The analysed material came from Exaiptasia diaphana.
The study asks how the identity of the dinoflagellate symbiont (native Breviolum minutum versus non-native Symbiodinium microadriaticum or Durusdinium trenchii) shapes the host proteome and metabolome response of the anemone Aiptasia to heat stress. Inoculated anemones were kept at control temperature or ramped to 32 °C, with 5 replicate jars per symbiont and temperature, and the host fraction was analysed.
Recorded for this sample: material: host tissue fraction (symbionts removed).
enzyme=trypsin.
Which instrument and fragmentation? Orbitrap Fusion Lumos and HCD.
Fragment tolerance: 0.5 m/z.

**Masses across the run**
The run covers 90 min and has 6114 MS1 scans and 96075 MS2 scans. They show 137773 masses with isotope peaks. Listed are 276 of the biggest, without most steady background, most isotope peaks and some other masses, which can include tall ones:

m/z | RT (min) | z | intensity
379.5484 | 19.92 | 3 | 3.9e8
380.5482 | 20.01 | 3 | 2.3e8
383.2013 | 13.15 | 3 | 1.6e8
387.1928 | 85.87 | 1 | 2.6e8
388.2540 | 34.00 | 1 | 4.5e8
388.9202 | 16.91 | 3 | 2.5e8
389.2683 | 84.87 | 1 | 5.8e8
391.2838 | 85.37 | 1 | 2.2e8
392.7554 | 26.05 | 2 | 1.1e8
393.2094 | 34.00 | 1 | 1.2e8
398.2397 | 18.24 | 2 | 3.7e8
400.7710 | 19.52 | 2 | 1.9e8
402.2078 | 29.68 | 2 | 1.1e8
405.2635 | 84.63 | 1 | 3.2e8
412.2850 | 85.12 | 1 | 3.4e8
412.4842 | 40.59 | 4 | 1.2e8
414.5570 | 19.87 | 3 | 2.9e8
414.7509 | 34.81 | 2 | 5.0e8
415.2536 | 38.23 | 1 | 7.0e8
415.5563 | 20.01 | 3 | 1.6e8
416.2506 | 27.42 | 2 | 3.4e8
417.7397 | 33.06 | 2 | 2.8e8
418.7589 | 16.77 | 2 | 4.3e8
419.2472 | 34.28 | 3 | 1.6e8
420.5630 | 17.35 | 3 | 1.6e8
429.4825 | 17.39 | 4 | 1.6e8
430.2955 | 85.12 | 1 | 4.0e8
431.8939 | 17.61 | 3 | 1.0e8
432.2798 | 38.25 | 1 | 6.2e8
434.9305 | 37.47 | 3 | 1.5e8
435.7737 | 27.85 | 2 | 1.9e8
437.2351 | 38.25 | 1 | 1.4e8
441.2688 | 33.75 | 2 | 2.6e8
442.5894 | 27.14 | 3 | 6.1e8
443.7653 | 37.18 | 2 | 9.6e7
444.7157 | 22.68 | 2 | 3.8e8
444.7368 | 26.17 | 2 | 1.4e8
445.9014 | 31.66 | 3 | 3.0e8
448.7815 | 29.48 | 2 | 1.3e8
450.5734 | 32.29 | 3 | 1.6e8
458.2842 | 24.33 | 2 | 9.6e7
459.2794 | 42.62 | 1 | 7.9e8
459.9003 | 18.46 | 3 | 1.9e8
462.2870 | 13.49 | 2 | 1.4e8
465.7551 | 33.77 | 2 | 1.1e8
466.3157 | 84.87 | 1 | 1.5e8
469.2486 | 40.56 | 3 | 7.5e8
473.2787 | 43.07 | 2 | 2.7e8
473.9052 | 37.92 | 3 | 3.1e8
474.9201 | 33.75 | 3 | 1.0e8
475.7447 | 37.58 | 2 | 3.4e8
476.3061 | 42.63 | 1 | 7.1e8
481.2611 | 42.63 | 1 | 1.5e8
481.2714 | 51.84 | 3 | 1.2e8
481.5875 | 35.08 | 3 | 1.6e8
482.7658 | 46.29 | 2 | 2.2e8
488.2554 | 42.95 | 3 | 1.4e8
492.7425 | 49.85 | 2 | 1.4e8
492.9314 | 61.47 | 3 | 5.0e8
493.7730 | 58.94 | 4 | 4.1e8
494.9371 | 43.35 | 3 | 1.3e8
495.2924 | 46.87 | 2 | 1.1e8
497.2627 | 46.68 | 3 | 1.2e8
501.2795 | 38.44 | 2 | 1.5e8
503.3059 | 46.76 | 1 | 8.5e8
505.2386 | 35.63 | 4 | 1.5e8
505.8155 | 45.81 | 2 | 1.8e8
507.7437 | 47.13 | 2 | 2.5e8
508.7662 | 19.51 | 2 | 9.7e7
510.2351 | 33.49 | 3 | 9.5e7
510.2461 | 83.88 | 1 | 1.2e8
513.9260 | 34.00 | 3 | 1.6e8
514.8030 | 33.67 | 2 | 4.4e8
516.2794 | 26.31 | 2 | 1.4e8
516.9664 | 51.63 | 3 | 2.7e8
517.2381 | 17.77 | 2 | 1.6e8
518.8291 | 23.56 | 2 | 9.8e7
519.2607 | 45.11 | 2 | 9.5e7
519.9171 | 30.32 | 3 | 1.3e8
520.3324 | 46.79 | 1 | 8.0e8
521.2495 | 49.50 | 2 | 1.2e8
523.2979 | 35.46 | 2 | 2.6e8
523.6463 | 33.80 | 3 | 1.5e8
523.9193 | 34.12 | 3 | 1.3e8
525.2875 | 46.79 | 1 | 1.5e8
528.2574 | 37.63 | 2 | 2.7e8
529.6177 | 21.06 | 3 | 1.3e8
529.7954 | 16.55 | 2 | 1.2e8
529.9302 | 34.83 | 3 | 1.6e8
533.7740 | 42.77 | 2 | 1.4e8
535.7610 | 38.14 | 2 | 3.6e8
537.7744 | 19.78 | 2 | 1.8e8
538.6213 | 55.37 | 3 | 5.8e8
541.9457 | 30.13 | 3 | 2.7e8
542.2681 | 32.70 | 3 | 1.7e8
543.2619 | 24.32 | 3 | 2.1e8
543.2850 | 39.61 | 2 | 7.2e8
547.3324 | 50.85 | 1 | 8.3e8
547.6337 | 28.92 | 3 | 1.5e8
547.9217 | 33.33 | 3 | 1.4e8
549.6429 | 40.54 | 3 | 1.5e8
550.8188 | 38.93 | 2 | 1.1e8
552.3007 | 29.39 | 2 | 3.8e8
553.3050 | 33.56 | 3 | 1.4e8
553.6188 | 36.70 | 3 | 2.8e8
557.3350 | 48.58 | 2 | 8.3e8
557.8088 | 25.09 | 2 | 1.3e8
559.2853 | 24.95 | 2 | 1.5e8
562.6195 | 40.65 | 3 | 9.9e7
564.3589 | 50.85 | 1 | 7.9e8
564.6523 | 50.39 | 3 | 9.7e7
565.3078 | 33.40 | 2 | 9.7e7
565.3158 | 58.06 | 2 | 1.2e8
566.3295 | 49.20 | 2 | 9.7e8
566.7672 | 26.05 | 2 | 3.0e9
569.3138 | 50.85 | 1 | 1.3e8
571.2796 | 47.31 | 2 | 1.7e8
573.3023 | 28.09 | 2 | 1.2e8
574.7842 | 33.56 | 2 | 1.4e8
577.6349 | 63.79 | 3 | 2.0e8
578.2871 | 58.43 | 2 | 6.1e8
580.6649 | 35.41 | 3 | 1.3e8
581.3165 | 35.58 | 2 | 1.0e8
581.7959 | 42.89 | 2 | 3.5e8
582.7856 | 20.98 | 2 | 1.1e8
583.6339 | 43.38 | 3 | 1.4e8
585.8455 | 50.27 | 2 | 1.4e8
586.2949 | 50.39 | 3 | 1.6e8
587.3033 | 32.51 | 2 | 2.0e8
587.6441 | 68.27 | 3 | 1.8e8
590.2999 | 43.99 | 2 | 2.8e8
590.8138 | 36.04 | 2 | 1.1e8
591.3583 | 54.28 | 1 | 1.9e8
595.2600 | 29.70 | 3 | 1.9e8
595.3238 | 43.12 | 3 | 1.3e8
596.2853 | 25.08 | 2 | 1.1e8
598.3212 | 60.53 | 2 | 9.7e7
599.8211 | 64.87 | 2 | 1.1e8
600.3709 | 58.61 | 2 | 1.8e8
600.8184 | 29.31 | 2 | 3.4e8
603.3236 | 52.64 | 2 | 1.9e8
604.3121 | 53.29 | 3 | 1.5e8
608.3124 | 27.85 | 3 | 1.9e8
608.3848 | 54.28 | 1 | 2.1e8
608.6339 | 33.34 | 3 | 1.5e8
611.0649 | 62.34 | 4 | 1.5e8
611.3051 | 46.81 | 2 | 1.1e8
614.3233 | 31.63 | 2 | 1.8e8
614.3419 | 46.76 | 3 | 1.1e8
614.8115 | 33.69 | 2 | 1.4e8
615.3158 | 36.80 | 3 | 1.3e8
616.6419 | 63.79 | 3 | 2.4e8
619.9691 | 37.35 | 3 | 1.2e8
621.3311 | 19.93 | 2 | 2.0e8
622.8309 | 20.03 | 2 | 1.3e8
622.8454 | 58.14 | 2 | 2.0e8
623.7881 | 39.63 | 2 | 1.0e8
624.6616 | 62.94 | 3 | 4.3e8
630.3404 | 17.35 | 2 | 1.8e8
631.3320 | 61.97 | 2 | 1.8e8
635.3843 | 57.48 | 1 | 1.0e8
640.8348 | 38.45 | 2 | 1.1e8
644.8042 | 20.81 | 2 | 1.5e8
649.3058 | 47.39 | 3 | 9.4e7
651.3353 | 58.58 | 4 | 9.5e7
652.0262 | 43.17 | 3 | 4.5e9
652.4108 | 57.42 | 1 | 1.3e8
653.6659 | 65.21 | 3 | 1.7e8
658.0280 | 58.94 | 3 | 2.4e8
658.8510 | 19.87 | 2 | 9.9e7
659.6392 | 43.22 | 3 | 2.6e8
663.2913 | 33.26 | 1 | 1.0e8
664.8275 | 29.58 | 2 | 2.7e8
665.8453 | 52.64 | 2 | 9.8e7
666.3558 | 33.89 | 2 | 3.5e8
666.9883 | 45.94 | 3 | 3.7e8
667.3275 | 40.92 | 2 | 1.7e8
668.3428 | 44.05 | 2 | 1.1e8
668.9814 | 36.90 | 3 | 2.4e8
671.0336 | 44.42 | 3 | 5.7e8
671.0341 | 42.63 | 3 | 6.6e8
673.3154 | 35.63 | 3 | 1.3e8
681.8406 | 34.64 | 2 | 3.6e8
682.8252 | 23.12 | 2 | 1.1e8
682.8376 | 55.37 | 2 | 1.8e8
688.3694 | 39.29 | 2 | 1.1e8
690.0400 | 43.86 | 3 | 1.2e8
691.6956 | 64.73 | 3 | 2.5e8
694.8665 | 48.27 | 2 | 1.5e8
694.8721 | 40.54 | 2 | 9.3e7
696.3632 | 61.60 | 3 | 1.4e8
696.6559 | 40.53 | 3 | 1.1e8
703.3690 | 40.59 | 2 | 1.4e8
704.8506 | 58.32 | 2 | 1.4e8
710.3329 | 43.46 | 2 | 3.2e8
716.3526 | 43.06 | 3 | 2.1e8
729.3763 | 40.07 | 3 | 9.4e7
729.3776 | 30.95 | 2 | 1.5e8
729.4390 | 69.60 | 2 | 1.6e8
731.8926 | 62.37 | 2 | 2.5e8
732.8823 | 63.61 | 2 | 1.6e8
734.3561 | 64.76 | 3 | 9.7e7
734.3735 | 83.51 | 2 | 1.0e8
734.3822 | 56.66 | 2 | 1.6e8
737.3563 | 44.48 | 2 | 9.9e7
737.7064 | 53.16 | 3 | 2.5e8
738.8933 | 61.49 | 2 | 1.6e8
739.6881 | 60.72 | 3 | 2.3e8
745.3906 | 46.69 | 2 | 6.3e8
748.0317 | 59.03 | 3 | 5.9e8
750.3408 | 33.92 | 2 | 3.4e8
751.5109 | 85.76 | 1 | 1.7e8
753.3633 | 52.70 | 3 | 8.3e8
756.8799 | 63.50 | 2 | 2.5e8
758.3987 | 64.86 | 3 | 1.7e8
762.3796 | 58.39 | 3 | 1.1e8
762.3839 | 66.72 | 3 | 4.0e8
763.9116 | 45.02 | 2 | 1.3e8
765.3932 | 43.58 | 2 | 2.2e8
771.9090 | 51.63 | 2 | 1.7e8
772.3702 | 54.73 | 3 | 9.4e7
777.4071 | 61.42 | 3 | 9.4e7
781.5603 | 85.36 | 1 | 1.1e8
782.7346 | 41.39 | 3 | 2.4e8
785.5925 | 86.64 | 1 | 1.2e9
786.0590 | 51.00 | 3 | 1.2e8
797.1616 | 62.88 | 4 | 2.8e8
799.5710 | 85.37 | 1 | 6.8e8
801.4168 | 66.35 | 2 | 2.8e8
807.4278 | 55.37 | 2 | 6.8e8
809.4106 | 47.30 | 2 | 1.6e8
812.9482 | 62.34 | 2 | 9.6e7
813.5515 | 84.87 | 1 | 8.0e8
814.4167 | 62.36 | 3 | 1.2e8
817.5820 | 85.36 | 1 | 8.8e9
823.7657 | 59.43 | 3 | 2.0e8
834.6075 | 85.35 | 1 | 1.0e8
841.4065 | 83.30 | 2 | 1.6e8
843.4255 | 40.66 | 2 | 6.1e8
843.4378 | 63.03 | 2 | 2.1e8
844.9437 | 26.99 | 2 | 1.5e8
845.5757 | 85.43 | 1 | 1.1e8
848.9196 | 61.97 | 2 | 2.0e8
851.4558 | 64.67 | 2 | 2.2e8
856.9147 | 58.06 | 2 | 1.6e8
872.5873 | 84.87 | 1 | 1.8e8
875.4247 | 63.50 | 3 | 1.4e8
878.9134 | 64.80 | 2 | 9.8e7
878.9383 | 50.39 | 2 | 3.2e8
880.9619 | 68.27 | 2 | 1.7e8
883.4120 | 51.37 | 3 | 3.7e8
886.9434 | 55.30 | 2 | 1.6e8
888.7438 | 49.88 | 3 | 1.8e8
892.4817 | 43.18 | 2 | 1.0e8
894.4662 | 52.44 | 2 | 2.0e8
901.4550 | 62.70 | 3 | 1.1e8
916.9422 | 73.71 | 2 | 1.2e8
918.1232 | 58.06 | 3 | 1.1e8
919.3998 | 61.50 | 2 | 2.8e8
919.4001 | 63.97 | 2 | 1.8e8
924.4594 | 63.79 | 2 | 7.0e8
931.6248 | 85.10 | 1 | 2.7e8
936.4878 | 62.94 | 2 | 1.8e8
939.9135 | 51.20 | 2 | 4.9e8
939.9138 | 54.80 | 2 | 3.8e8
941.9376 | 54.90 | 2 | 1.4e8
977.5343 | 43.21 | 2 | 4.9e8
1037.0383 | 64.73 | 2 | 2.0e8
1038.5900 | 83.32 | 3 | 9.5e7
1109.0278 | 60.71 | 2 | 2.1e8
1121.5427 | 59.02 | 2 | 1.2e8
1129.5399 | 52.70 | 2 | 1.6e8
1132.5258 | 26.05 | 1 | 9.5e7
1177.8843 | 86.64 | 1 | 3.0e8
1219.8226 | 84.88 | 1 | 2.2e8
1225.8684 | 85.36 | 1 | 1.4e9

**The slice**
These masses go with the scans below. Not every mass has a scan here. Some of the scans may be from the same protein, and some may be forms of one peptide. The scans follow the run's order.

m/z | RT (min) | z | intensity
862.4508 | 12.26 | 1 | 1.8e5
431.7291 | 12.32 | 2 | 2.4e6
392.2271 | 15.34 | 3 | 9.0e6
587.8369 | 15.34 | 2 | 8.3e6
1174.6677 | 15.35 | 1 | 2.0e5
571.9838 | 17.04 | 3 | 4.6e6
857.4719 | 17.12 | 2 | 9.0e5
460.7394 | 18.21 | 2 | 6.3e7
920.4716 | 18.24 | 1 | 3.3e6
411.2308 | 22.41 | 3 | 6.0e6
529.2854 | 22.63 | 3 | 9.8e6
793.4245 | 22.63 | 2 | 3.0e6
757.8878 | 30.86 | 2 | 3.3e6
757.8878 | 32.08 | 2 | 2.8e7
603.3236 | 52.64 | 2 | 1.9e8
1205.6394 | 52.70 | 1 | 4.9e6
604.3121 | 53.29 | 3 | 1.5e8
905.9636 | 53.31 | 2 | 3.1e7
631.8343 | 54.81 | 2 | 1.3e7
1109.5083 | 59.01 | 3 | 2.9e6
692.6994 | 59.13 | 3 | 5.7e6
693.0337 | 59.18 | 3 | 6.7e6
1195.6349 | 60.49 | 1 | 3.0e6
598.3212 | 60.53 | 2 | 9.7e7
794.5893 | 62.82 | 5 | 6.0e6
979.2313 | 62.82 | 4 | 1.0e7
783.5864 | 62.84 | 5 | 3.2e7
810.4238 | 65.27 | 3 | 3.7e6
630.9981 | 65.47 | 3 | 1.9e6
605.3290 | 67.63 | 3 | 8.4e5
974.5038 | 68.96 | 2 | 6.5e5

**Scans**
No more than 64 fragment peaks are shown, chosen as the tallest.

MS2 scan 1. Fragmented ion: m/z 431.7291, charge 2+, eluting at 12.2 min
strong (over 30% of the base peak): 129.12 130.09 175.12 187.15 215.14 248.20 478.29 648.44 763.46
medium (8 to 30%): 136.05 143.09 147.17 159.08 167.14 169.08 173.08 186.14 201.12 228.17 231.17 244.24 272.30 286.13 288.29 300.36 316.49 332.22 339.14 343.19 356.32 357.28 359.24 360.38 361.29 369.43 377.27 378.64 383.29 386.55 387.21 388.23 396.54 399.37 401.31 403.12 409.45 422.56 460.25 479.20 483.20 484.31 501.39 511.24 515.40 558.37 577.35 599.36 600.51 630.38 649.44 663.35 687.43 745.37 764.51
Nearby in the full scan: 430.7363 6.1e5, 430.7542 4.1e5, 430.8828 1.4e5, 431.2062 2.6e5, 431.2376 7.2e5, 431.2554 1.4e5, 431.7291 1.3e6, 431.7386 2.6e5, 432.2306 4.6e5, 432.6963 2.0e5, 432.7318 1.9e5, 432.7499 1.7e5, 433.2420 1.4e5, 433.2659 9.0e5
First choice: VDAVTETK
Match probability: 99%
Annotation: 147.17 y1, 248.20 y2, 377.27 y3, 478.29 y4, 577.35 y5, 648.44 y6, 763.46 y7, 215.14 b2, 286.13 b3, 129.12 y1-H2O, 359.24 y3-H2O, 460.25 y4-H2O, 630.38 y6-H2O, 745.37 y7-H2O, 187.15 a2, 479.20 y4 isotope, 649.44 y6 isotope, 764.51 y7 isotope

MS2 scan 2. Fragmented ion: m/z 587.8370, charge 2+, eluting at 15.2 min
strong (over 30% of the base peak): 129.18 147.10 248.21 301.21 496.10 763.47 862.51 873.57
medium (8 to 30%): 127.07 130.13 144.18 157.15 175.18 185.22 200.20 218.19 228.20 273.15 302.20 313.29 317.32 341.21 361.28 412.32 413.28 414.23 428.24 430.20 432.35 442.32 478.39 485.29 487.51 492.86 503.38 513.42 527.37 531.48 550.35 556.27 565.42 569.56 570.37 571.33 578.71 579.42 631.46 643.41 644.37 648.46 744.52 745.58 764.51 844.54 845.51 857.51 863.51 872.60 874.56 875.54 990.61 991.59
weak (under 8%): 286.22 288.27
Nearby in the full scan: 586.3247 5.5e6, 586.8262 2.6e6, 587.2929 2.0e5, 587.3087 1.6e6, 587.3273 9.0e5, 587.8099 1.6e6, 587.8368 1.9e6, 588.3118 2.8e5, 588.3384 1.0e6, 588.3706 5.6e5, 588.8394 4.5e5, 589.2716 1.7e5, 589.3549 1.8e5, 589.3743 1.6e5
Against scan 1, the neutral mass is about 312.22 Da heavier. Recurring here: that scan's y1, y2, y4, y6 and y7. Moved by the same mass: that scan's b2 to 527.37 (b5 here).
First choice: LAKVDAVTETK
Match probability: 99%
Annotation: 147.10 y1, 248.21 y2, 478.39 y4, 648.46 y6, 763.47 y7, 862.51 y8, 990.61 y9, 496.10 y9++, 531.48 y10++, 185.22 b2, 313.29 b3, 412.32 b4, 527.37 b5, 129.18 y1-H2O, 844.54 y8-H2O, 845.51 y8-NH3, 157.15 a2, 764.51 y7 isotope, 863.51 y8 isotope, 991.59 y9 isotope

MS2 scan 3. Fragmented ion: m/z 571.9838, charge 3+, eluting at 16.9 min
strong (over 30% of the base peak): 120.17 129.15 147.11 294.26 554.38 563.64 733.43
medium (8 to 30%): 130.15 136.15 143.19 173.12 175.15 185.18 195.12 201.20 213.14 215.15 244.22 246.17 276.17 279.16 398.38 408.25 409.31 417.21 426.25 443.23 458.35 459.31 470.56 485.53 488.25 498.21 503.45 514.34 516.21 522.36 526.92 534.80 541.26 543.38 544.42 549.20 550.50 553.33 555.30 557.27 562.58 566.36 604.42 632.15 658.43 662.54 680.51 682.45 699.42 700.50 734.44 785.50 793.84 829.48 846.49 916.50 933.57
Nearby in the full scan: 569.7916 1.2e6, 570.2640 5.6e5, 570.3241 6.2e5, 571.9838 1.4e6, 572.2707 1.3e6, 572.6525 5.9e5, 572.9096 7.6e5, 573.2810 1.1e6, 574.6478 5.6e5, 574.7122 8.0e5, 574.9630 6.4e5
First choice: KKTGPPATSLETADAVK
Match probability: 99%
Annotation: 147.11 y1, 246.17 y2, 503.45 y5, 604.42 y6, 733.43 y7, 846.49 y8, 933.57 y9, 553.33 y11++, 793.84 y16++, 680.51 b7, 699.42 b14++, 662.54 b7-H2O, 129.15 y1-H2O or b2++, 566.36 prec-H2O+++, 734.44 y7 isotope

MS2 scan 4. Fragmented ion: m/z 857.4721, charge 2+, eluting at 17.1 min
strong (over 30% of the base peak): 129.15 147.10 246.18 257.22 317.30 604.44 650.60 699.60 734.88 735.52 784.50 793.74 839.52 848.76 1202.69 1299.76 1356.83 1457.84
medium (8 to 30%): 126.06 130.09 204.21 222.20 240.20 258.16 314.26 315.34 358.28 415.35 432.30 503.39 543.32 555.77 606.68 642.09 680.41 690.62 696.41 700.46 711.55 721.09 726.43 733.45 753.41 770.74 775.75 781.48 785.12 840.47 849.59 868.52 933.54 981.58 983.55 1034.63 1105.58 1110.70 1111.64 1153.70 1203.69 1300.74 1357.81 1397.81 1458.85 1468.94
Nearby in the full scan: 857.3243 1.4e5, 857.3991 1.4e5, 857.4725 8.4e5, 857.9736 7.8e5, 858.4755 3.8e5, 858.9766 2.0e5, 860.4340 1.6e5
The same neutral mass as scan 3, in a different charge state and at about the same time. Shared peaks include scan 3's b14++, y1, y2, y5, y6, y7, y9 and y16++.
First choice: KKTGPPATSLETADAVK
Match probability: 99%
Annotation: 147.10 y1, 246.18 y2, 317.30 y3, 432.30 y4, 503.39 y5, 604.44 y6, 733.45 y7, 933.54 y9, 1034.63 y10, 1105.58 y11, 1202.69 y12, 1299.76 y13, 650.60 y13++, 1356.83 y14, 1457.84 y15, 793.74 y16++, 257.22 b2, 358.28 b3, 415.35 b4, 680.41 b7, 781.48 b8, 868.52 b9, 981.58 b10, 1110.70 b11, 1397.81 b14, 699.60 b14++, 1468.94 b15, 734.88 b15++, 129.15 y1-H2O, 240.20 b2-NH3, 784.50 b16++ or y16-H2O++, 848.76 prec-H2O++, 1111.64 b11 isotope, 1203.69 y12 isotope, 1300.74 y13 isotope, 1357.81 y14 isotope, 1458.85 y15 isotope

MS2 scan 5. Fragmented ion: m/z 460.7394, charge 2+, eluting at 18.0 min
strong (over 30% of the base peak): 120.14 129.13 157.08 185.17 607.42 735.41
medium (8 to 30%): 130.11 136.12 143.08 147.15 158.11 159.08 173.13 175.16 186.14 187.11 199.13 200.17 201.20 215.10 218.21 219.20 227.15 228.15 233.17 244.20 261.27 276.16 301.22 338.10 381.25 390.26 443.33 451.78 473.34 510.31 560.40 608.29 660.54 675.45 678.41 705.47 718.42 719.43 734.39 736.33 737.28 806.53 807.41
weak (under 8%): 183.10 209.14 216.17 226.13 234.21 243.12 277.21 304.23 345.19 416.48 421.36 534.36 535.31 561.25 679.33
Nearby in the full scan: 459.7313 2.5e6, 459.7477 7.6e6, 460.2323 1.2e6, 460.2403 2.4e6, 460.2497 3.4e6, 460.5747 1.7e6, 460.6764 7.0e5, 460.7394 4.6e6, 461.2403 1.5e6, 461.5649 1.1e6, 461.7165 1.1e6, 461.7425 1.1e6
First choice: ALEPEYAK
Match probability: 98%
Annotation: 147.15 y1, 218.21 y2, 381.25 y3, 510.31 y4, 607.42 y5, 304.23 y5++, 736.33 y6, 185.17 b2, 129.13 y1-H2O, 718.42 y6-H2O, 157.08 a2, 451.78 prec-H2O++, 136.12 imm. Y, 608.29 y5 isotope, 719.43 y6-H2O isotope, 737.28 y6 isotope

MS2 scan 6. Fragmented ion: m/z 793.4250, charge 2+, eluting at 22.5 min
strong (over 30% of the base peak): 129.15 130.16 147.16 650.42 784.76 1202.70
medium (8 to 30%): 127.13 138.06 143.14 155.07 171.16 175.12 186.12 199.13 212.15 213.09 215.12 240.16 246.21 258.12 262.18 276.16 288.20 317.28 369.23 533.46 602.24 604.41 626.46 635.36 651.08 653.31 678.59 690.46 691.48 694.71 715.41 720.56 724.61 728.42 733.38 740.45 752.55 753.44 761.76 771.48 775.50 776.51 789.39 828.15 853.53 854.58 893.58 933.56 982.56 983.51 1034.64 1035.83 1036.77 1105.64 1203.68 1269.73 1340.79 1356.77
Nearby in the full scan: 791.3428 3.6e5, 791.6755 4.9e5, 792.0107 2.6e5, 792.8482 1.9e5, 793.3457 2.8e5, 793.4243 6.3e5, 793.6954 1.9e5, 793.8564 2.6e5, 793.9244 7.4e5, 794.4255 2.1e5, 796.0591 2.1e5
Relative to scan 3, this peptide measures about 128.09 Da lighter. Shared peaks include that scan's y1, y2, y6, y7 and y9.
First choice: KTGPPATSLETADAVK
Match probability: 99%
Annotation: 147.16 y1, 246.21 y2, 317.28 y3, 604.41 y6, 733.38 y7, 933.56 y9, 1034.64 y10, 1105.64 y11, 1202.70 y12, 650.42 y13++, 1356.77 y14, 653.31 b7, 740.45 b8, 853.53 b9, 982.56 b10, 1269.73 b13, 1340.79 b14, 129.15 y1-H2O, 715.41 y7-H2O, 212.15 b2-H2O, 635.36 b7-H2O or b13++, 720.56 b15++ or y15-H2O++, 784.76 prec-H2O++, 1035.83 y10 isotope, 1203.68 y12 isotope

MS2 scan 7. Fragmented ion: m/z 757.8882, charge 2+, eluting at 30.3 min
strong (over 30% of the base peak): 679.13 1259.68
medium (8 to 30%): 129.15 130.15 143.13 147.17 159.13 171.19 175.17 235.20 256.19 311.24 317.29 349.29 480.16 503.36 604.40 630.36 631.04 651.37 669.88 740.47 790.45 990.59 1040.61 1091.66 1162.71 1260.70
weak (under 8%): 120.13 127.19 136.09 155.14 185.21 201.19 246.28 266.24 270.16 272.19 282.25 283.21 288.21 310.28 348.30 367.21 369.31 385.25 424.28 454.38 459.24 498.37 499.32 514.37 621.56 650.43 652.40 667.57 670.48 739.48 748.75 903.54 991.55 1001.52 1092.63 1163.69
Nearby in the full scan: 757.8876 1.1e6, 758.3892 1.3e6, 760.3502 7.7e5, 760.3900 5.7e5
Against scan 6, this peptide measures about 71.07 Da lighter. Shared peaks include that scan's y1, y2, y3 and y6.
First choice: TGPPATSLE(+57.02)TADAVK
Match probability: 75%
Annotation: 147.17 y1, 246.28 y2, 317.29 y3, 503.36 y5, 604.40 y6, 790.45 y7, 903.54 y8, 990.59 y9, 1091.66 y10, 1162.71 y11, 1259.68 y12, 630.36 y12++, 679.13 y13++, 159.13 b2, 256.19 b3, 424.28 b5, 129.15 y1-H2O, 669.88 y13-H2O++, 991.55 y9 isotope, 1092.63 y10 isotope, 1163.69 y11 isotope, 1260.70 y12 isotope

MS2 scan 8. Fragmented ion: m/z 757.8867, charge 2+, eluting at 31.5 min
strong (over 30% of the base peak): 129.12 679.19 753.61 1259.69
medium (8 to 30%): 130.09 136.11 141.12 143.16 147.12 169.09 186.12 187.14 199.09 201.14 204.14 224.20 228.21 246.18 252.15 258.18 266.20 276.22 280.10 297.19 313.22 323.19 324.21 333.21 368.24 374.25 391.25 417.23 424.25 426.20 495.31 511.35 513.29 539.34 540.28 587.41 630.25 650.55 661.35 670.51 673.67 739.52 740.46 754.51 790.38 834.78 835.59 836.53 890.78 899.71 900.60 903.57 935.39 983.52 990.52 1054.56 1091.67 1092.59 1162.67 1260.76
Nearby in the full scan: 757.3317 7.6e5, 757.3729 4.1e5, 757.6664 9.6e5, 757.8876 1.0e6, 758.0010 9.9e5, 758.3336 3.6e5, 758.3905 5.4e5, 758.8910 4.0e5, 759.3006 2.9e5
First choice: TGPPATSLETAD(+57.02)AVK
Match probability: 50%
Annotation: 147.12 y1, 246.18 y2, 661.35 y6, 790.38 y7, 903.57 y8, 990.52 y9, 1091.67 y10, 1162.67 y11, 1259.69 y12, 679.19 y13++, 424.25 b5, 129.12 y1-H2O, 141.12 b2-H2O, 228.21 a3 or y2-H2O, 1092.59 y10 isotope, 1260.76 y12 isotope

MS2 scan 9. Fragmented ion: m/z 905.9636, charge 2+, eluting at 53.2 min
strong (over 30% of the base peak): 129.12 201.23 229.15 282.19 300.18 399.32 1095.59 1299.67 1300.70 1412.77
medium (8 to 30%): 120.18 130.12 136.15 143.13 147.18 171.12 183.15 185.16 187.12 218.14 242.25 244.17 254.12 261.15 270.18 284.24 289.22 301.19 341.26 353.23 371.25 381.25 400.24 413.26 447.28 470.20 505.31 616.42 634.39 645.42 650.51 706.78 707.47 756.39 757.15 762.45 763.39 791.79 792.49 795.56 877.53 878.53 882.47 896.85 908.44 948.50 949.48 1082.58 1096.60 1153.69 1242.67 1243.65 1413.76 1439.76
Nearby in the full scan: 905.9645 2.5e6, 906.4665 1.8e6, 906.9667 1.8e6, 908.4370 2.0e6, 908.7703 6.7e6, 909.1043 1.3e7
First choice: EVAVIGFFADKESEAAK
Match probability: 99%
Annotation: 147.18 y1, 218.14 y2, 289.22 y3, 505.31 y5, 634.39 y6, 762.45 y7, 877.53 y8, 948.50 y9, 1095.59 y10, 1242.67 y11, 1299.67 y12, 650.51 y12++, 1412.77 y13, 756.39 y14++, 229.15 b2, 300.18 b3, 399.32 b4, 129.12 y1-H2O, 616.42 y6-H2O, 282.19 b3-H2O, 381.25 b4-H2O, 201.23 a2, 371.25 a4, 120.18 imm. F, 763.39 y7 isotope, 878.53 y8 isotope, 949.48 y9 isotope, 1096.60 y10 isotope, 1243.65 y11 isotope, 1300.70 y12 isotope, 1413.76 y13 isotope

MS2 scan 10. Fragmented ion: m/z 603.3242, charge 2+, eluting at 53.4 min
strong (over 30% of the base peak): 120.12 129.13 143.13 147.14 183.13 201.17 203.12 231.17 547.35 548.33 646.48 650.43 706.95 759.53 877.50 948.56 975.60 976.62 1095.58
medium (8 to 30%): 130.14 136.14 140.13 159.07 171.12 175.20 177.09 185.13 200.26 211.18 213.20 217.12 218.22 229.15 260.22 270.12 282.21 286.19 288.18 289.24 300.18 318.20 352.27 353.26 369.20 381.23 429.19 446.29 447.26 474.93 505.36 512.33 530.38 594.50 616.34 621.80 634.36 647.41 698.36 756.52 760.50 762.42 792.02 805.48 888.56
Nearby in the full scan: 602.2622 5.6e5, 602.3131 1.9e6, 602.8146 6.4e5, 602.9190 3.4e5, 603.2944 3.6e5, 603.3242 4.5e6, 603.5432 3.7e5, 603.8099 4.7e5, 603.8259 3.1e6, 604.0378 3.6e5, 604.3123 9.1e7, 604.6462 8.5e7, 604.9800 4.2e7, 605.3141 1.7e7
First choice: TESEIVTWLK
Match probability: 99%
Annotation: 147.14 y1, 260.22 y2, 446.29 y3, 547.35 y4, 646.48 y5, 759.53 y6, 888.56 y7, 975.60 y8, 231.17 b2, 318.20 b3, 447.26 b4, 129.13 y1-H2O, 530.38 y4-NH3, 213.20 b2-H2O, 300.18 b3-H2O, 429.19 b4-H2O, 203.12 a2, 594.50 prec-H2O++, 159.07 imm. W, 647.41 y5 isotope, 976.62 y8 isotope

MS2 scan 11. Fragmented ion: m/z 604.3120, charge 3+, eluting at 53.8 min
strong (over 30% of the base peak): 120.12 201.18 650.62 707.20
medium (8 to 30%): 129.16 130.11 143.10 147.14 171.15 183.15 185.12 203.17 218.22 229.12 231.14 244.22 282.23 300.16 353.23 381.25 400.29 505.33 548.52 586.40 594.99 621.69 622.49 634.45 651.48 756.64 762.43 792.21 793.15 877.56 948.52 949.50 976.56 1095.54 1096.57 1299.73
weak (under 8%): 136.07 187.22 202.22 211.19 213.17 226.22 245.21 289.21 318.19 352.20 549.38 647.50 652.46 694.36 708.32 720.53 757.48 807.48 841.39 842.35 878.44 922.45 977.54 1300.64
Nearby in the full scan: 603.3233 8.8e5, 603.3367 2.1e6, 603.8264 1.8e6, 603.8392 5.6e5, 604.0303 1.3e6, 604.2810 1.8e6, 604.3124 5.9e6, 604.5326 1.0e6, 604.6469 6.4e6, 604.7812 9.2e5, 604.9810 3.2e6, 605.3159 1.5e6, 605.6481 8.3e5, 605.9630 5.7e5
Same neutral mass as scan 9, in a different charge state. The peaks in common include scan 9's y6, y7, y8, y9, y10, y12, y12++ and y14++.
First choice: EVAVIGFFADKESEAAK
Match probability: 99%
Annotation: 147.14 y1, 218.22 y2, 289.21 y3, 505.33 y5, 634.45 y6, 762.43 y7, 877.56 y8, 948.52 y9, 1095.54 y10, 548.52 y10++, 621.69 y11++, 1299.73 y12, 650.62 y12++, 707.20 y13++, 756.64 y14++, 792.21 y15++, 841.39 y16++, 229.12 b2, 300.16 b3, 129.16 y1-H2O, 400.29 y4-H2O, 211.19 b2-H2O, 282.23 b3-H2O, 381.25 b4-H2O, 201.18 a2, 120.12 imm. F, 878.44 y8 isotope, 949.50 y9 isotope, 1096.57 y10 isotope, 1300.64 y12 isotope

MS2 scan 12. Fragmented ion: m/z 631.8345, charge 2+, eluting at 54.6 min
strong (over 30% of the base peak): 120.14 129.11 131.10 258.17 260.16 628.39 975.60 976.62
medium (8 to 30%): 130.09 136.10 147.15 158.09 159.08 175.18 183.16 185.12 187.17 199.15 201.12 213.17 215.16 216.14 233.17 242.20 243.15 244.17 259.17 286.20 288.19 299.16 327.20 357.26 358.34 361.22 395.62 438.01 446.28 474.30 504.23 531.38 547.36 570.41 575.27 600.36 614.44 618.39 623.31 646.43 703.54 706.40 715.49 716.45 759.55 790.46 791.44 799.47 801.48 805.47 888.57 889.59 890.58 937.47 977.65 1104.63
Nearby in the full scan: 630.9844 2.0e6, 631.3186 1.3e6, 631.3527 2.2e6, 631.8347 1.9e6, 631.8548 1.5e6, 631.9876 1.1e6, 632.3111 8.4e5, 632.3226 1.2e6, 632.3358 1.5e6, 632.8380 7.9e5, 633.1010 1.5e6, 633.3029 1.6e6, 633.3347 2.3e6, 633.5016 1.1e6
Compared with scan 10, this peptide measures about 57.02 Da heavier. Shared peaks include scan 10's y1, y3, y4, y5, y6, y7 and y8. Moved by the same mass: scan 10's b2 to 288.19, b4 to 504.23.
First choice: (+57.02)-TESEIVTWLK
Match probability: 85%
Annotation: 147.15 y1, 446.28 y3, 547.36 y4, 646.43 y5, 759.55 y6, 888.57 y7, 975.60 y8, 1104.63 y9, 288.19 b2, 504.23 b4, 129.11 y1-H2O, 242.20 y2-H2O, 357.26 b3-H2O, 799.47 b7-H2O, 131.10 a1, 260.16 a2 or y2

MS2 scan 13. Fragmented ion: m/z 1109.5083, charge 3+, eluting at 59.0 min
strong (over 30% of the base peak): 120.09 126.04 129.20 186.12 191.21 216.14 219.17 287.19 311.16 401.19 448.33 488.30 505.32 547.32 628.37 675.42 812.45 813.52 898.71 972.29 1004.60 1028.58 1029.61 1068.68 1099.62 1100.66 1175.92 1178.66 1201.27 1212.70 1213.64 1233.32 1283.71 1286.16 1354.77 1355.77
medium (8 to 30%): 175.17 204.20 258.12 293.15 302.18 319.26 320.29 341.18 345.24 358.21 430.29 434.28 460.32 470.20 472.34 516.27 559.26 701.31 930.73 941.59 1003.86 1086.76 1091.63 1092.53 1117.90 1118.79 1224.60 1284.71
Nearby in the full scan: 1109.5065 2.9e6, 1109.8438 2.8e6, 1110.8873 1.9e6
First choice: AFTNAADGIDDVEFGM(+15.99)VSDAAIASEHKVEGDK picked at isotope +1
Match probability: 98%
Annotation: 319.26 y3, 448.33 y4, 547.32 y5, 675.42 y6, 812.45 y7, 941.59 y8, 1028.58 y9, 1099.62 y10, 1212.70 y11, 1283.71 y12, 1354.77 y13, 930.73 y18++, 1068.68 y20++, 1117.90 y21++, 1175.92 y22++, 1233.32 y23++, 219.17 b2, 320.29 b3, 434.28 b4, 505.32 b5, 1091.63 b11, 129.20 y1-H2O, 430.29 y4-H2O, 488.30 b5-NH3, 559.26 b6-NH3, 191.21 a2, 302.18 b3-H2O or y3-NH3, 120.09 imm. F, 1029.61 y9 isotope, 1100.66 y10 isotope, 1213.64 y11 isotope, 1284.71 y12 isotope, 1355.77 y13 isotope

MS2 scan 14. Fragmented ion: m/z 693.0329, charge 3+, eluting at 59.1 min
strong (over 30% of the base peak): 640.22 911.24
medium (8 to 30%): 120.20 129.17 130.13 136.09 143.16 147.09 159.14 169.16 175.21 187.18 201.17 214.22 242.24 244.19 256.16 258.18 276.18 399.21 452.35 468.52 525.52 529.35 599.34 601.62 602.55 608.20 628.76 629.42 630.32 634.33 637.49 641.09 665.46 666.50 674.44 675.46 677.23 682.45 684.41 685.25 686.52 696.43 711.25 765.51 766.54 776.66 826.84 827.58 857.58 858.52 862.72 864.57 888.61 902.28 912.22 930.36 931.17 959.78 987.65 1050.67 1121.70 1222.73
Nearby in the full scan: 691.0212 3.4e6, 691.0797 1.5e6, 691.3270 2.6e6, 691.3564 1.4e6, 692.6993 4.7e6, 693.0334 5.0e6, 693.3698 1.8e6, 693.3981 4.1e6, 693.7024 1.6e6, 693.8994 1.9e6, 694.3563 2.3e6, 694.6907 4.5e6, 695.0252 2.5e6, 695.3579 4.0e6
First choice: TGPPATSLETADAVKTFLEK picked at isotope +1
Match probability: 99%
Annotation: 147.09 y1, 276.18 y2, 637.49 y5, 765.51 y6, 864.57 y7, 468.52 y8++, 1050.67 y9, 1121.70 y10, 1222.73 y11, 776.66 y14++, 826.84 y15++, 862.72 y16++, 911.24 y17++, 959.78 y18++, 640.22 y18+++, 159.14 b2, 256.16 b3, 129.17 y1-H2O, 258.18 y2-H2O, 120.20 imm. F, 766.54 y6 isotope

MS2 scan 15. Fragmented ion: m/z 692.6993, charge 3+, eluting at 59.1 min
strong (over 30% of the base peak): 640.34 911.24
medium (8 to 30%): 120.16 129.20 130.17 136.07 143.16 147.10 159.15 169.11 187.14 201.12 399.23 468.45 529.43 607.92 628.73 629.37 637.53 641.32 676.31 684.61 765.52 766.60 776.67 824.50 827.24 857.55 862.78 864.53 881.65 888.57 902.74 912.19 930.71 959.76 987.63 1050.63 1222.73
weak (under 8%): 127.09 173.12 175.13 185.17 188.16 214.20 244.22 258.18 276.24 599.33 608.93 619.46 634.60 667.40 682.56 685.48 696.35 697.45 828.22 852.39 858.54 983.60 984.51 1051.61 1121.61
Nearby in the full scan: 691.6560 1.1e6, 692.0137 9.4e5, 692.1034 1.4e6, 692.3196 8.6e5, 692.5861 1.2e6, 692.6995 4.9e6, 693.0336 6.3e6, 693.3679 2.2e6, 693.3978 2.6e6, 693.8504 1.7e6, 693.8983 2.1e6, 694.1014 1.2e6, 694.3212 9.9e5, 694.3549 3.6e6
First choice: TGPPATSLETADAVKTFLEK
Match probability: 99%
Annotation: 147.10 y1, 276.24 y2, 637.53 y5, 765.52 y6, 864.53 y7, 468.45 y8++, 1050.63 y9, 1121.61 y10, 1222.73 y11, 676.31 y12++, 776.67 y14++, 827.24 y15++, 862.78 y16++, 911.24 y17++, 607.92 y17+++, 959.76 y18++, 640.34 y18+++, 159.15 b2, 129.20 y1-H2O, 258.18 y2-H2O, 619.46 y5-H2O, 667.40 y12-H2O++, 120.16 imm. F, 1051.61 y9 isotope

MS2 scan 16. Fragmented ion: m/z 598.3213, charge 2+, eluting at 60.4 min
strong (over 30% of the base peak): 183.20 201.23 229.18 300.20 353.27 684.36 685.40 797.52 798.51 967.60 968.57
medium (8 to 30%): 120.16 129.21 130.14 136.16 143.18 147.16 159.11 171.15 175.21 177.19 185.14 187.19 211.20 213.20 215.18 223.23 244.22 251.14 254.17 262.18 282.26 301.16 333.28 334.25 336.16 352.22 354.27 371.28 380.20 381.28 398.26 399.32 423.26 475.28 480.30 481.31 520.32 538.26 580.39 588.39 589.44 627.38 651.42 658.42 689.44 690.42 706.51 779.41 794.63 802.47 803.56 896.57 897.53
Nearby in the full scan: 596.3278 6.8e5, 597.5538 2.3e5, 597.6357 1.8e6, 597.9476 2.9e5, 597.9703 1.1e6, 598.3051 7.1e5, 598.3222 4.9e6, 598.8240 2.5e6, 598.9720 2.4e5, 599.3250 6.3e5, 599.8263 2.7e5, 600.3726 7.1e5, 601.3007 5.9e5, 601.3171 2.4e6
Against scan 9, this peptide measures about 615.28 Da lighter. The peaks in common include scan 9's b2, b3, b4 and y1. Moved by the same mass: that scan's y8 to 262.18 (y2 here), y9 to 333.28 (y3 here), y10 to 480.30 (y4 here), y11 to 627.38 (y5 here), y12 to 684.36 (y6 here).
First choice: EVAVIGFFADK
Match probability: 99%
Annotation: 147.16 y1, 262.18 y2, 333.28 y3, 480.30 y4, 627.38 y5, 684.36 y6, 797.52 y7, 896.57 y8, 967.60 y9, 229.18 b2, 300.20 b3, 399.32 b4, 129.21 y1-H2O, 244.22 y2-H2O, 211.20 b2-H2O, 282.26 b3-H2O, 381.28 b4-H2O, 201.23 a2, 371.28 a4, 589.44 prec-H2O++, 120.16 imm. F, 481.31 y4 isotope, 685.40 y6 isotope, 798.51 y7 isotope, 897.53 y8 isotope, 968.57 y9 isotope

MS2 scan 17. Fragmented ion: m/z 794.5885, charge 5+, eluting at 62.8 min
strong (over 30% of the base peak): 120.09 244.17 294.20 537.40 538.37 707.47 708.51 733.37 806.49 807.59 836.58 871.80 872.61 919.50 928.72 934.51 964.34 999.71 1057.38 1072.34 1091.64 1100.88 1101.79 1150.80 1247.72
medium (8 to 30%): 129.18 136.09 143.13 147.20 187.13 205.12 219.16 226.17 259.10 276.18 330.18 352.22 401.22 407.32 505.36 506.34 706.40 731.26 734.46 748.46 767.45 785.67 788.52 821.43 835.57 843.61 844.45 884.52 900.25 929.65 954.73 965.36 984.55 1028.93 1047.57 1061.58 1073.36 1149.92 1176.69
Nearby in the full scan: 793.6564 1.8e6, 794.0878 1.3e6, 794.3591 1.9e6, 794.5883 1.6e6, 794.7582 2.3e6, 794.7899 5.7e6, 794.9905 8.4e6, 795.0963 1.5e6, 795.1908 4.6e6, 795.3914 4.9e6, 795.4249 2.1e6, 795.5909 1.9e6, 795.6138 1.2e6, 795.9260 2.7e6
First choice: AFTNAADGIDDVEFGM(+15.99)VSDAAIASEH(+57.02)KVEGDKVVLFK
Match probability: 45%
Alternatives: AFTNAADGIDDVEFGM(+15.99)VSDAAIASEHKVE(+57.02)GDKVVLFK (10%); AFTNAADGIDDVEFGM(+15.99)VSDAAIASEHKVEGD(+57.02)KVVLFK (10%); AFTNAADGIDDVEFGM(+15.99)VSDAAIASE(+57.02)HKVEGDKVVLFK (5%)
Annotation (top candidate): 147.20 y1, 294.20 y2, 407.32 y3, 506.34 y4, 733.37 y6, 836.58 y14++, 964.34 y17++, 999.71 y18++, 1100.88 y20++, 767.45 y21+++, 884.52 y24+++, 219.16 b2, 505.36 b5, 748.46 b8, 129.18 y1-H2O, 276.18 y2-H2O, 731.26 b8-NH3, 928.72 y16++ or b18++, 1057.38 y19++ or b21++, 1091.64 b11 or y20-H2O++, 120.09 imm. F

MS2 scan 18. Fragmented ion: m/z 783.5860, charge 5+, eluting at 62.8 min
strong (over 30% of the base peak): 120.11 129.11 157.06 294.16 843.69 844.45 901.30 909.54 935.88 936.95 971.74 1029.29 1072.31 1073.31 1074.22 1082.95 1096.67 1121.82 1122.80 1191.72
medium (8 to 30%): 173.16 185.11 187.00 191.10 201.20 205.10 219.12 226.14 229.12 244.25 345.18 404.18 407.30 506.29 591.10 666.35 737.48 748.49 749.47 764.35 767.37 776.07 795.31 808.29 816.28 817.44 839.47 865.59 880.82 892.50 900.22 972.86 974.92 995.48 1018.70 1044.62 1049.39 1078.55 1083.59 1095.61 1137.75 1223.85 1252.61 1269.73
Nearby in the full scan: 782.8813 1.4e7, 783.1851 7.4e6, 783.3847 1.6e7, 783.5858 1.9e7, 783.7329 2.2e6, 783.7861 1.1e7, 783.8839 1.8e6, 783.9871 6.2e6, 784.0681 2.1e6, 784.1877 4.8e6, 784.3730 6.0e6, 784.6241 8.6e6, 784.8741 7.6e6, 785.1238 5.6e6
First choice: AFTNAADGIDDVEFGM(+15.99)VSDAAIASEHKVEGDKVVLFK picked at isotope +2
Match probability: 90%
Annotation: 294.16 y2, 407.30 y3, 506.29 y4, 808.29 y14++, 843.69 y15++, 900.22 y16++, 1072.31 y20++, 1121.82 y21++, 1223.85 y23++, 816.28 y23+++, 219.12 b2, 129.11 y1-H2O, 201.20 b2-H2O, 191.10 a2, 748.49 b8 or y21+++, 120.11 imm. F

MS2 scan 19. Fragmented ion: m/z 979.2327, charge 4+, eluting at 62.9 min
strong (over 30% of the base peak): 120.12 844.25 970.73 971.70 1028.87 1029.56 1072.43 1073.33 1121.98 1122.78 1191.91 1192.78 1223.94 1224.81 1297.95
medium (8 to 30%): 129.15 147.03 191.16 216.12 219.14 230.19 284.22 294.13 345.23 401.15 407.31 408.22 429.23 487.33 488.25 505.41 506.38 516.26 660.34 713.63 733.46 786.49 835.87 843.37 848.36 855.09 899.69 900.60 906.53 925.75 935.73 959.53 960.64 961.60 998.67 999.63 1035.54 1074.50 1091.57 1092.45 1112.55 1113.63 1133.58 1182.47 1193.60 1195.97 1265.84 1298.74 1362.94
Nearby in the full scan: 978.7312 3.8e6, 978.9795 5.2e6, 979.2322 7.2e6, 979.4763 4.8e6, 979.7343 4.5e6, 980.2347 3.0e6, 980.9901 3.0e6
First choice: AFTNAADGIDDVEFGM(+15.99)VSDAAIASEHKVEGDKVVLFK picked at isotope +2
Match probability: 99%
Annotation: 147.03 y1, 294.13 y2, 407.31 y3, 506.38 y4, 733.46 y6, 848.36 y7, 1133.58 y10, 970.73 y18++, 1028.87 y19++, 1072.43 y20++, 1121.98 y21++, 1223.94 y23++, 219.14 b2, 505.41 b5, 1091.57 b11, 129.15 y1-H2O, 191.16 a2, 488.25 b5-NH3 or y4-H2O, 843.37 b9-H2O or y15++, 120.12 imm. F, 1092.45 b11 isotope

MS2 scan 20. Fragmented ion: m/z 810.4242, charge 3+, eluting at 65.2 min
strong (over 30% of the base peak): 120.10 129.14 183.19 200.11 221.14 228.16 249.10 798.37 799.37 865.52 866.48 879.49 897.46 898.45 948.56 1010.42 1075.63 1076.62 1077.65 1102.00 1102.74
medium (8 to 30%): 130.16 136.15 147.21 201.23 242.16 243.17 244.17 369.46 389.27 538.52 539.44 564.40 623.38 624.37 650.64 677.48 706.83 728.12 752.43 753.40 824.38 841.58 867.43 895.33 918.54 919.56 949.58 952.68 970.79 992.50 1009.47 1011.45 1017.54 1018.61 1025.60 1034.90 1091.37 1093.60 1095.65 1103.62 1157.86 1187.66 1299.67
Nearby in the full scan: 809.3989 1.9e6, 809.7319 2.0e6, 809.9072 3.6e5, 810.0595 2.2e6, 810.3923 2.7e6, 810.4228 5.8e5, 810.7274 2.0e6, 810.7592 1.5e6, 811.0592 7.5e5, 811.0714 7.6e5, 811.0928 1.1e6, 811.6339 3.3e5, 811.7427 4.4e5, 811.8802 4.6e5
Against scan 11, the neutral mass is about 618.34 Da heavier. The peaks in common include that scan's y1, y9, y10, y12, y12++, y13++ and y16++. Moved by the same mass: scan 11's b3 to 918.54 (b8 here).
First choice: TFLEKEVAVIGFFADKESEAAK
Match probability: 99%
Annotation: 147.21 y1, 948.56 y9, 1095.65 y10, 1299.67 y12, 650.64 y12++, 706.83 y13++, 841.58 y16++, 1034.90 y19++, 1091.37 y20++, 249.10 b2, 918.54 b8, 1017.54 b9, 1187.66 b11, 129.14 y1-H2O, 200.11 y2-H2O, 1025.60 y19-H2O++, 221.14 a2, 120.10 imm. F, 949.58 y9 isotope

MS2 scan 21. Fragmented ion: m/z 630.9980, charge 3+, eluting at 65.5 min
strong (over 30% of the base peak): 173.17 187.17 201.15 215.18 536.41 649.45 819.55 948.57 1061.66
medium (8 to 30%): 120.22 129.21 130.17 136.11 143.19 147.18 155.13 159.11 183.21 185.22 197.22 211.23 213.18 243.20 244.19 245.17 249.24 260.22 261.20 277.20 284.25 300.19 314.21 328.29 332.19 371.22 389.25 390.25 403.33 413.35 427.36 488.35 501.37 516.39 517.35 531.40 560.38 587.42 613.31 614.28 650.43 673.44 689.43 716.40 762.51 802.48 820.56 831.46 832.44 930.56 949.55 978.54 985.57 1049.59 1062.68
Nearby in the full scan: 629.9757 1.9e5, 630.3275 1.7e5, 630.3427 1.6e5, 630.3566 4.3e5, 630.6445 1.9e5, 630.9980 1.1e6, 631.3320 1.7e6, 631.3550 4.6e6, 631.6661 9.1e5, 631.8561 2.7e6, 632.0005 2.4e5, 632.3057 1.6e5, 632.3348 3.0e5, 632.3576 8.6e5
First choice: DVLVLTSANFDEAIAANK
Match probability: 99%
Annotation: 147.18 y1, 261.20 y2, 332.19 y3, 403.33 y4, 516.39 y5, 587.42 y6, 716.40 y7, 831.46 y8, 978.54 y9, 215.18 b2, 328.29 b3, 427.36 b4, 129.21 y1-H2O, 243.20 y2-H2O, 314.21 y3-H2O, 187.17 a2, 300.19 a3, 120.22 imm. F, 832.44 y8 isotope

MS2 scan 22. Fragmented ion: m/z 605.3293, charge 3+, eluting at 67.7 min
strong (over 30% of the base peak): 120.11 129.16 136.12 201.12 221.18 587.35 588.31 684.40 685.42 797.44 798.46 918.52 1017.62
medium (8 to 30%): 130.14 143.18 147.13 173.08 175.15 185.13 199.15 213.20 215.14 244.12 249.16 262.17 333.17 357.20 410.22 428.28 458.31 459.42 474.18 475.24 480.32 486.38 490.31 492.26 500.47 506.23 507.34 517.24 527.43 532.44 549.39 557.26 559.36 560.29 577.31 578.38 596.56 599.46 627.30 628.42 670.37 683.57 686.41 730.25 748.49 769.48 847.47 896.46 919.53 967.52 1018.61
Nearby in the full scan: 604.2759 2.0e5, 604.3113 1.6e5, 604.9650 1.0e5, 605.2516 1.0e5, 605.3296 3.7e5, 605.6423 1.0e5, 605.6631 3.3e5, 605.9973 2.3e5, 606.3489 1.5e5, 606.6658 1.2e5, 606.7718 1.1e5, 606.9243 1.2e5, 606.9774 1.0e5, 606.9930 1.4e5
Relative to scan 20, the neutral mass is about 615.28 Da lighter. The peaks in common include that scan's b2, b8, b9 and y1. Shifted by that mass: that scan's y9 to 333.17 (y3 here), y10 to 480.32 (y4 here), y12 to 684.40 (y6 here).
First choice: TFLEKEVAVIGFFADK
Match probability: 99%
Annotation: 147.13 y1, 262.17 y2, 333.17 y3, 480.32 y4, 627.30 y5, 684.40 y6, 797.44 y7, 896.46 y8, 967.52 y9, 249.16 b2, 748.49 b6, 847.47 b7, 918.52 b8, 1017.62 b9, 129.16 y1-H2O, 244.12 y2-H2O, 500.47 b9-H2O++, 221.18 a2, 599.46 prec-H2O+++, 120.11 imm. F, 628.42 y5 isotope, 685.42 y6 isotope, 798.46 y7 isotope, 919.53 b8 isotope, 1018.61 b9 isotope

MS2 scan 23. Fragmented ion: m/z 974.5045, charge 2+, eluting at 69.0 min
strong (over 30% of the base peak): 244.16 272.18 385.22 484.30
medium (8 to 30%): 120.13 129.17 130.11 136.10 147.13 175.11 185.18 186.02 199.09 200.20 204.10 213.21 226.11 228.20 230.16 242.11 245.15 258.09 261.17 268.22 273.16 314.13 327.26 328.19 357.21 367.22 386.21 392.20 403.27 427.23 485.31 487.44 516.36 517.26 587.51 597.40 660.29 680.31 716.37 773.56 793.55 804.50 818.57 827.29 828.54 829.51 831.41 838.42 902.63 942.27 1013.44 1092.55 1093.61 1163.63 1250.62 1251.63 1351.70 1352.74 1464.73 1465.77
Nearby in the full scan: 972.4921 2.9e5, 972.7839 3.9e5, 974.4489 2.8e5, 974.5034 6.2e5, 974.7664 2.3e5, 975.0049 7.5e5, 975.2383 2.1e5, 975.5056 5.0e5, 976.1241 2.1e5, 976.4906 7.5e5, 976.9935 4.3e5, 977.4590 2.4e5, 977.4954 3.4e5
Compared with scan 21, this peptide measures about 57.02 Da heavier. The peaks in common include that scan's y1, y2, y4, y5, y6, y7 and y8. Moved by the same mass: scan 21's b2 to 272.18, b3 to 385.22, b4 to 484.30.
First choice: (+57.02)-DVLVLTSANFDEAIAANK
Match probability: 65%
Alternatives: D(+57.02)VLVLTSANFDEAIAANK (5%)
Annotation (top candidate): 147.13 y1, 261.17 y2, 403.27 y4, 516.36 y5, 587.51 y6, 716.37 y7, 831.41 y8, 1092.55 y10, 1163.63 y11, 1250.62 y12, 1351.70 y13, 1464.73 y14, 272.18 b2, 385.22 b3, 484.30 b4, 597.40 b5, 129.17 y1-H2O, 314.13 y3-H2O, 367.22 b3-H2O, 838.42 b8-H2O, 244.16 a2, 357.21 a3, 828.54 a8, 120.13 imm. F, 485.31 b4 isotope, 1093.61 y10 isotope, 1251.63 y12 isotope, 1352.74 y13 isotope, 1465.77 y14 isotope

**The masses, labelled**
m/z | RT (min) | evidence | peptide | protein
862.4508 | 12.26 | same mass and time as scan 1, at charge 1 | VDAVTETK | Protein disulfide-isomerase (A0A913X8F3)
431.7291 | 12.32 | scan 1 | VDAVTETK | Protein disulfide-isomerase (A0A913X8F3)
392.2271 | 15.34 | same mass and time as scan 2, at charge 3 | LAKVDAVTETK | Protein disulfide-isomerase (A0A913X8F3)
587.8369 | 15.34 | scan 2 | LAKVDAVTETK | Protein disulfide-isomerase (A0A913X8F3)
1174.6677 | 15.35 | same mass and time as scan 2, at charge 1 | LAKVDAVTETK | Protein disulfide-isomerase (A0A913X8F3)
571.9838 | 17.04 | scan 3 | KKTGPPATSLETADAVK | Protein disulfide-isomerase (A0A913X8F3)
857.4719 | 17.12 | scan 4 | KKTGPPATSLETADAVK | Protein disulfide-isomerase (A0A913X8F3)
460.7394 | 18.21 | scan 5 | ALEPEYAK | Protein disulfide-isomerase (A0A913X8F3)
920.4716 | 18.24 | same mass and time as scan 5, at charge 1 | ALEPEYAK | Protein disulfide-isomerase (A0A913X8F3)
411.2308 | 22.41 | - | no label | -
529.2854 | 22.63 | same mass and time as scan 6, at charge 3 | KTGPPATSLETADAVK | Protein disulfide-isomerase (A0A913X8F3)
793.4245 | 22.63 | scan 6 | KTGPPATSLETADAVK | Protein disulfide-isomerase (A0A913X8F3)
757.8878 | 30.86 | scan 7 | TGPPATSLE(+57.02)TADAVK (uncertain) | Protein disulfide-isomerase (A0A913X8F3), if the peptide is right
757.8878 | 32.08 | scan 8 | TGPPATSLETAD(+57.02)AVK (only a guess) | Protein disulfide-isomerase (A0A913X8F3), if the peptide is right
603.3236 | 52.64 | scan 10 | TESEIVTWLK | Protein disulfide-isomerase (A0A913X8F3)
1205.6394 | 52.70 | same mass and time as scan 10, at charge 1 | TESEIVTWLK | Protein disulfide-isomerase (A0A913X8F3)
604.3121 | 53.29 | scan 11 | EVAVIGFFADKESEAAK | Protein disulfide-isomerase (A0A913X8F3)
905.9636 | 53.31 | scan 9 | EVAVIGFFADKESEAAK | Protein disulfide-isomerase (A0A913X8F3)
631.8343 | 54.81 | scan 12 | (+57.02)-TESEIVTWLK | Protein disulfide-isomerase (A0A913X8F3)
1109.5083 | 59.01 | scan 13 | AFTNAADGIDDVEFGM(+15.99)VSDAAIASEHKVEGDK picked at isotope +1 | Protein disulfide-isomerase (A0A913X8F3)
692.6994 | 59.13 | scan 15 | TGPPATSLETADAVKTFLEK | Protein disulfide-isomerase (A0A913X8F3)
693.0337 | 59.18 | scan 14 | TGPPATSLETADAVKTFLEK picked at isotope +1 | Protein disulfide-isomerase (A0A913X8F3)
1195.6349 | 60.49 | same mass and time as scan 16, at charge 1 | EVAVIGFFADK | Protein disulfide-isomerase (A0A913X8F3)
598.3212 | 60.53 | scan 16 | EVAVIGFFADK | Protein disulfide-isomerase (A0A913X8F3)
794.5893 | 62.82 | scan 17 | AFTNAADGIDDVEFGM(+15.99)VSDAAIASEH(+57.02)KVEGDKVVLFK (only a guess) | Protein disulfide-isomerase (A0A913X8F3), if the peptide is right
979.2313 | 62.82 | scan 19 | AFTNAADGIDDVEFGM(+15.99)VSDAAIASEHKVEGDKVVLFK picked at isotope +2 | Protein disulfide-isomerase (A0A913X8F3)
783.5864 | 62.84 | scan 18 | AFTNAADGIDDVEFGM(+15.99)VSDAAIASEHKVEGDKVVLFK picked at isotope +2 | Protein disulfide-isomerase (A0A913X8F3)
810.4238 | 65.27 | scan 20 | TFLEKEVAVIGFFADKESEAAK | Protein disulfide-isomerase (A0A913X8F3)
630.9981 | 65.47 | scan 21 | DVLVLTSANFDEAIAANK | Protein disulfide-isomerase (A0A913X8F3)
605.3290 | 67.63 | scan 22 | TFLEKEVAVIGFFADK | Protein disulfide-isomerase (A0A913X8F3)
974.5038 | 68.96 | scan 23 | (+57.02)-DVLVLTSANFDEAIAANK (uncertain) | Protein disulfide-isomerase (A0A913X8F3), if the peptide is right

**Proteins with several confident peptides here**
- Scans 1, 2, 3, 4, 5, 6, 9, 10, 11, 12, 13, 14, 15, 16, 18, 19, 20, 21 and 22: 14 peptides of Protein disulfide-isomerase (A0A913X8F3). These scans cover residues 25-42, 58-65, 79-89 and 118-203 of its 520 residues. Scans 7, 8, 17 and 23 may belong here too.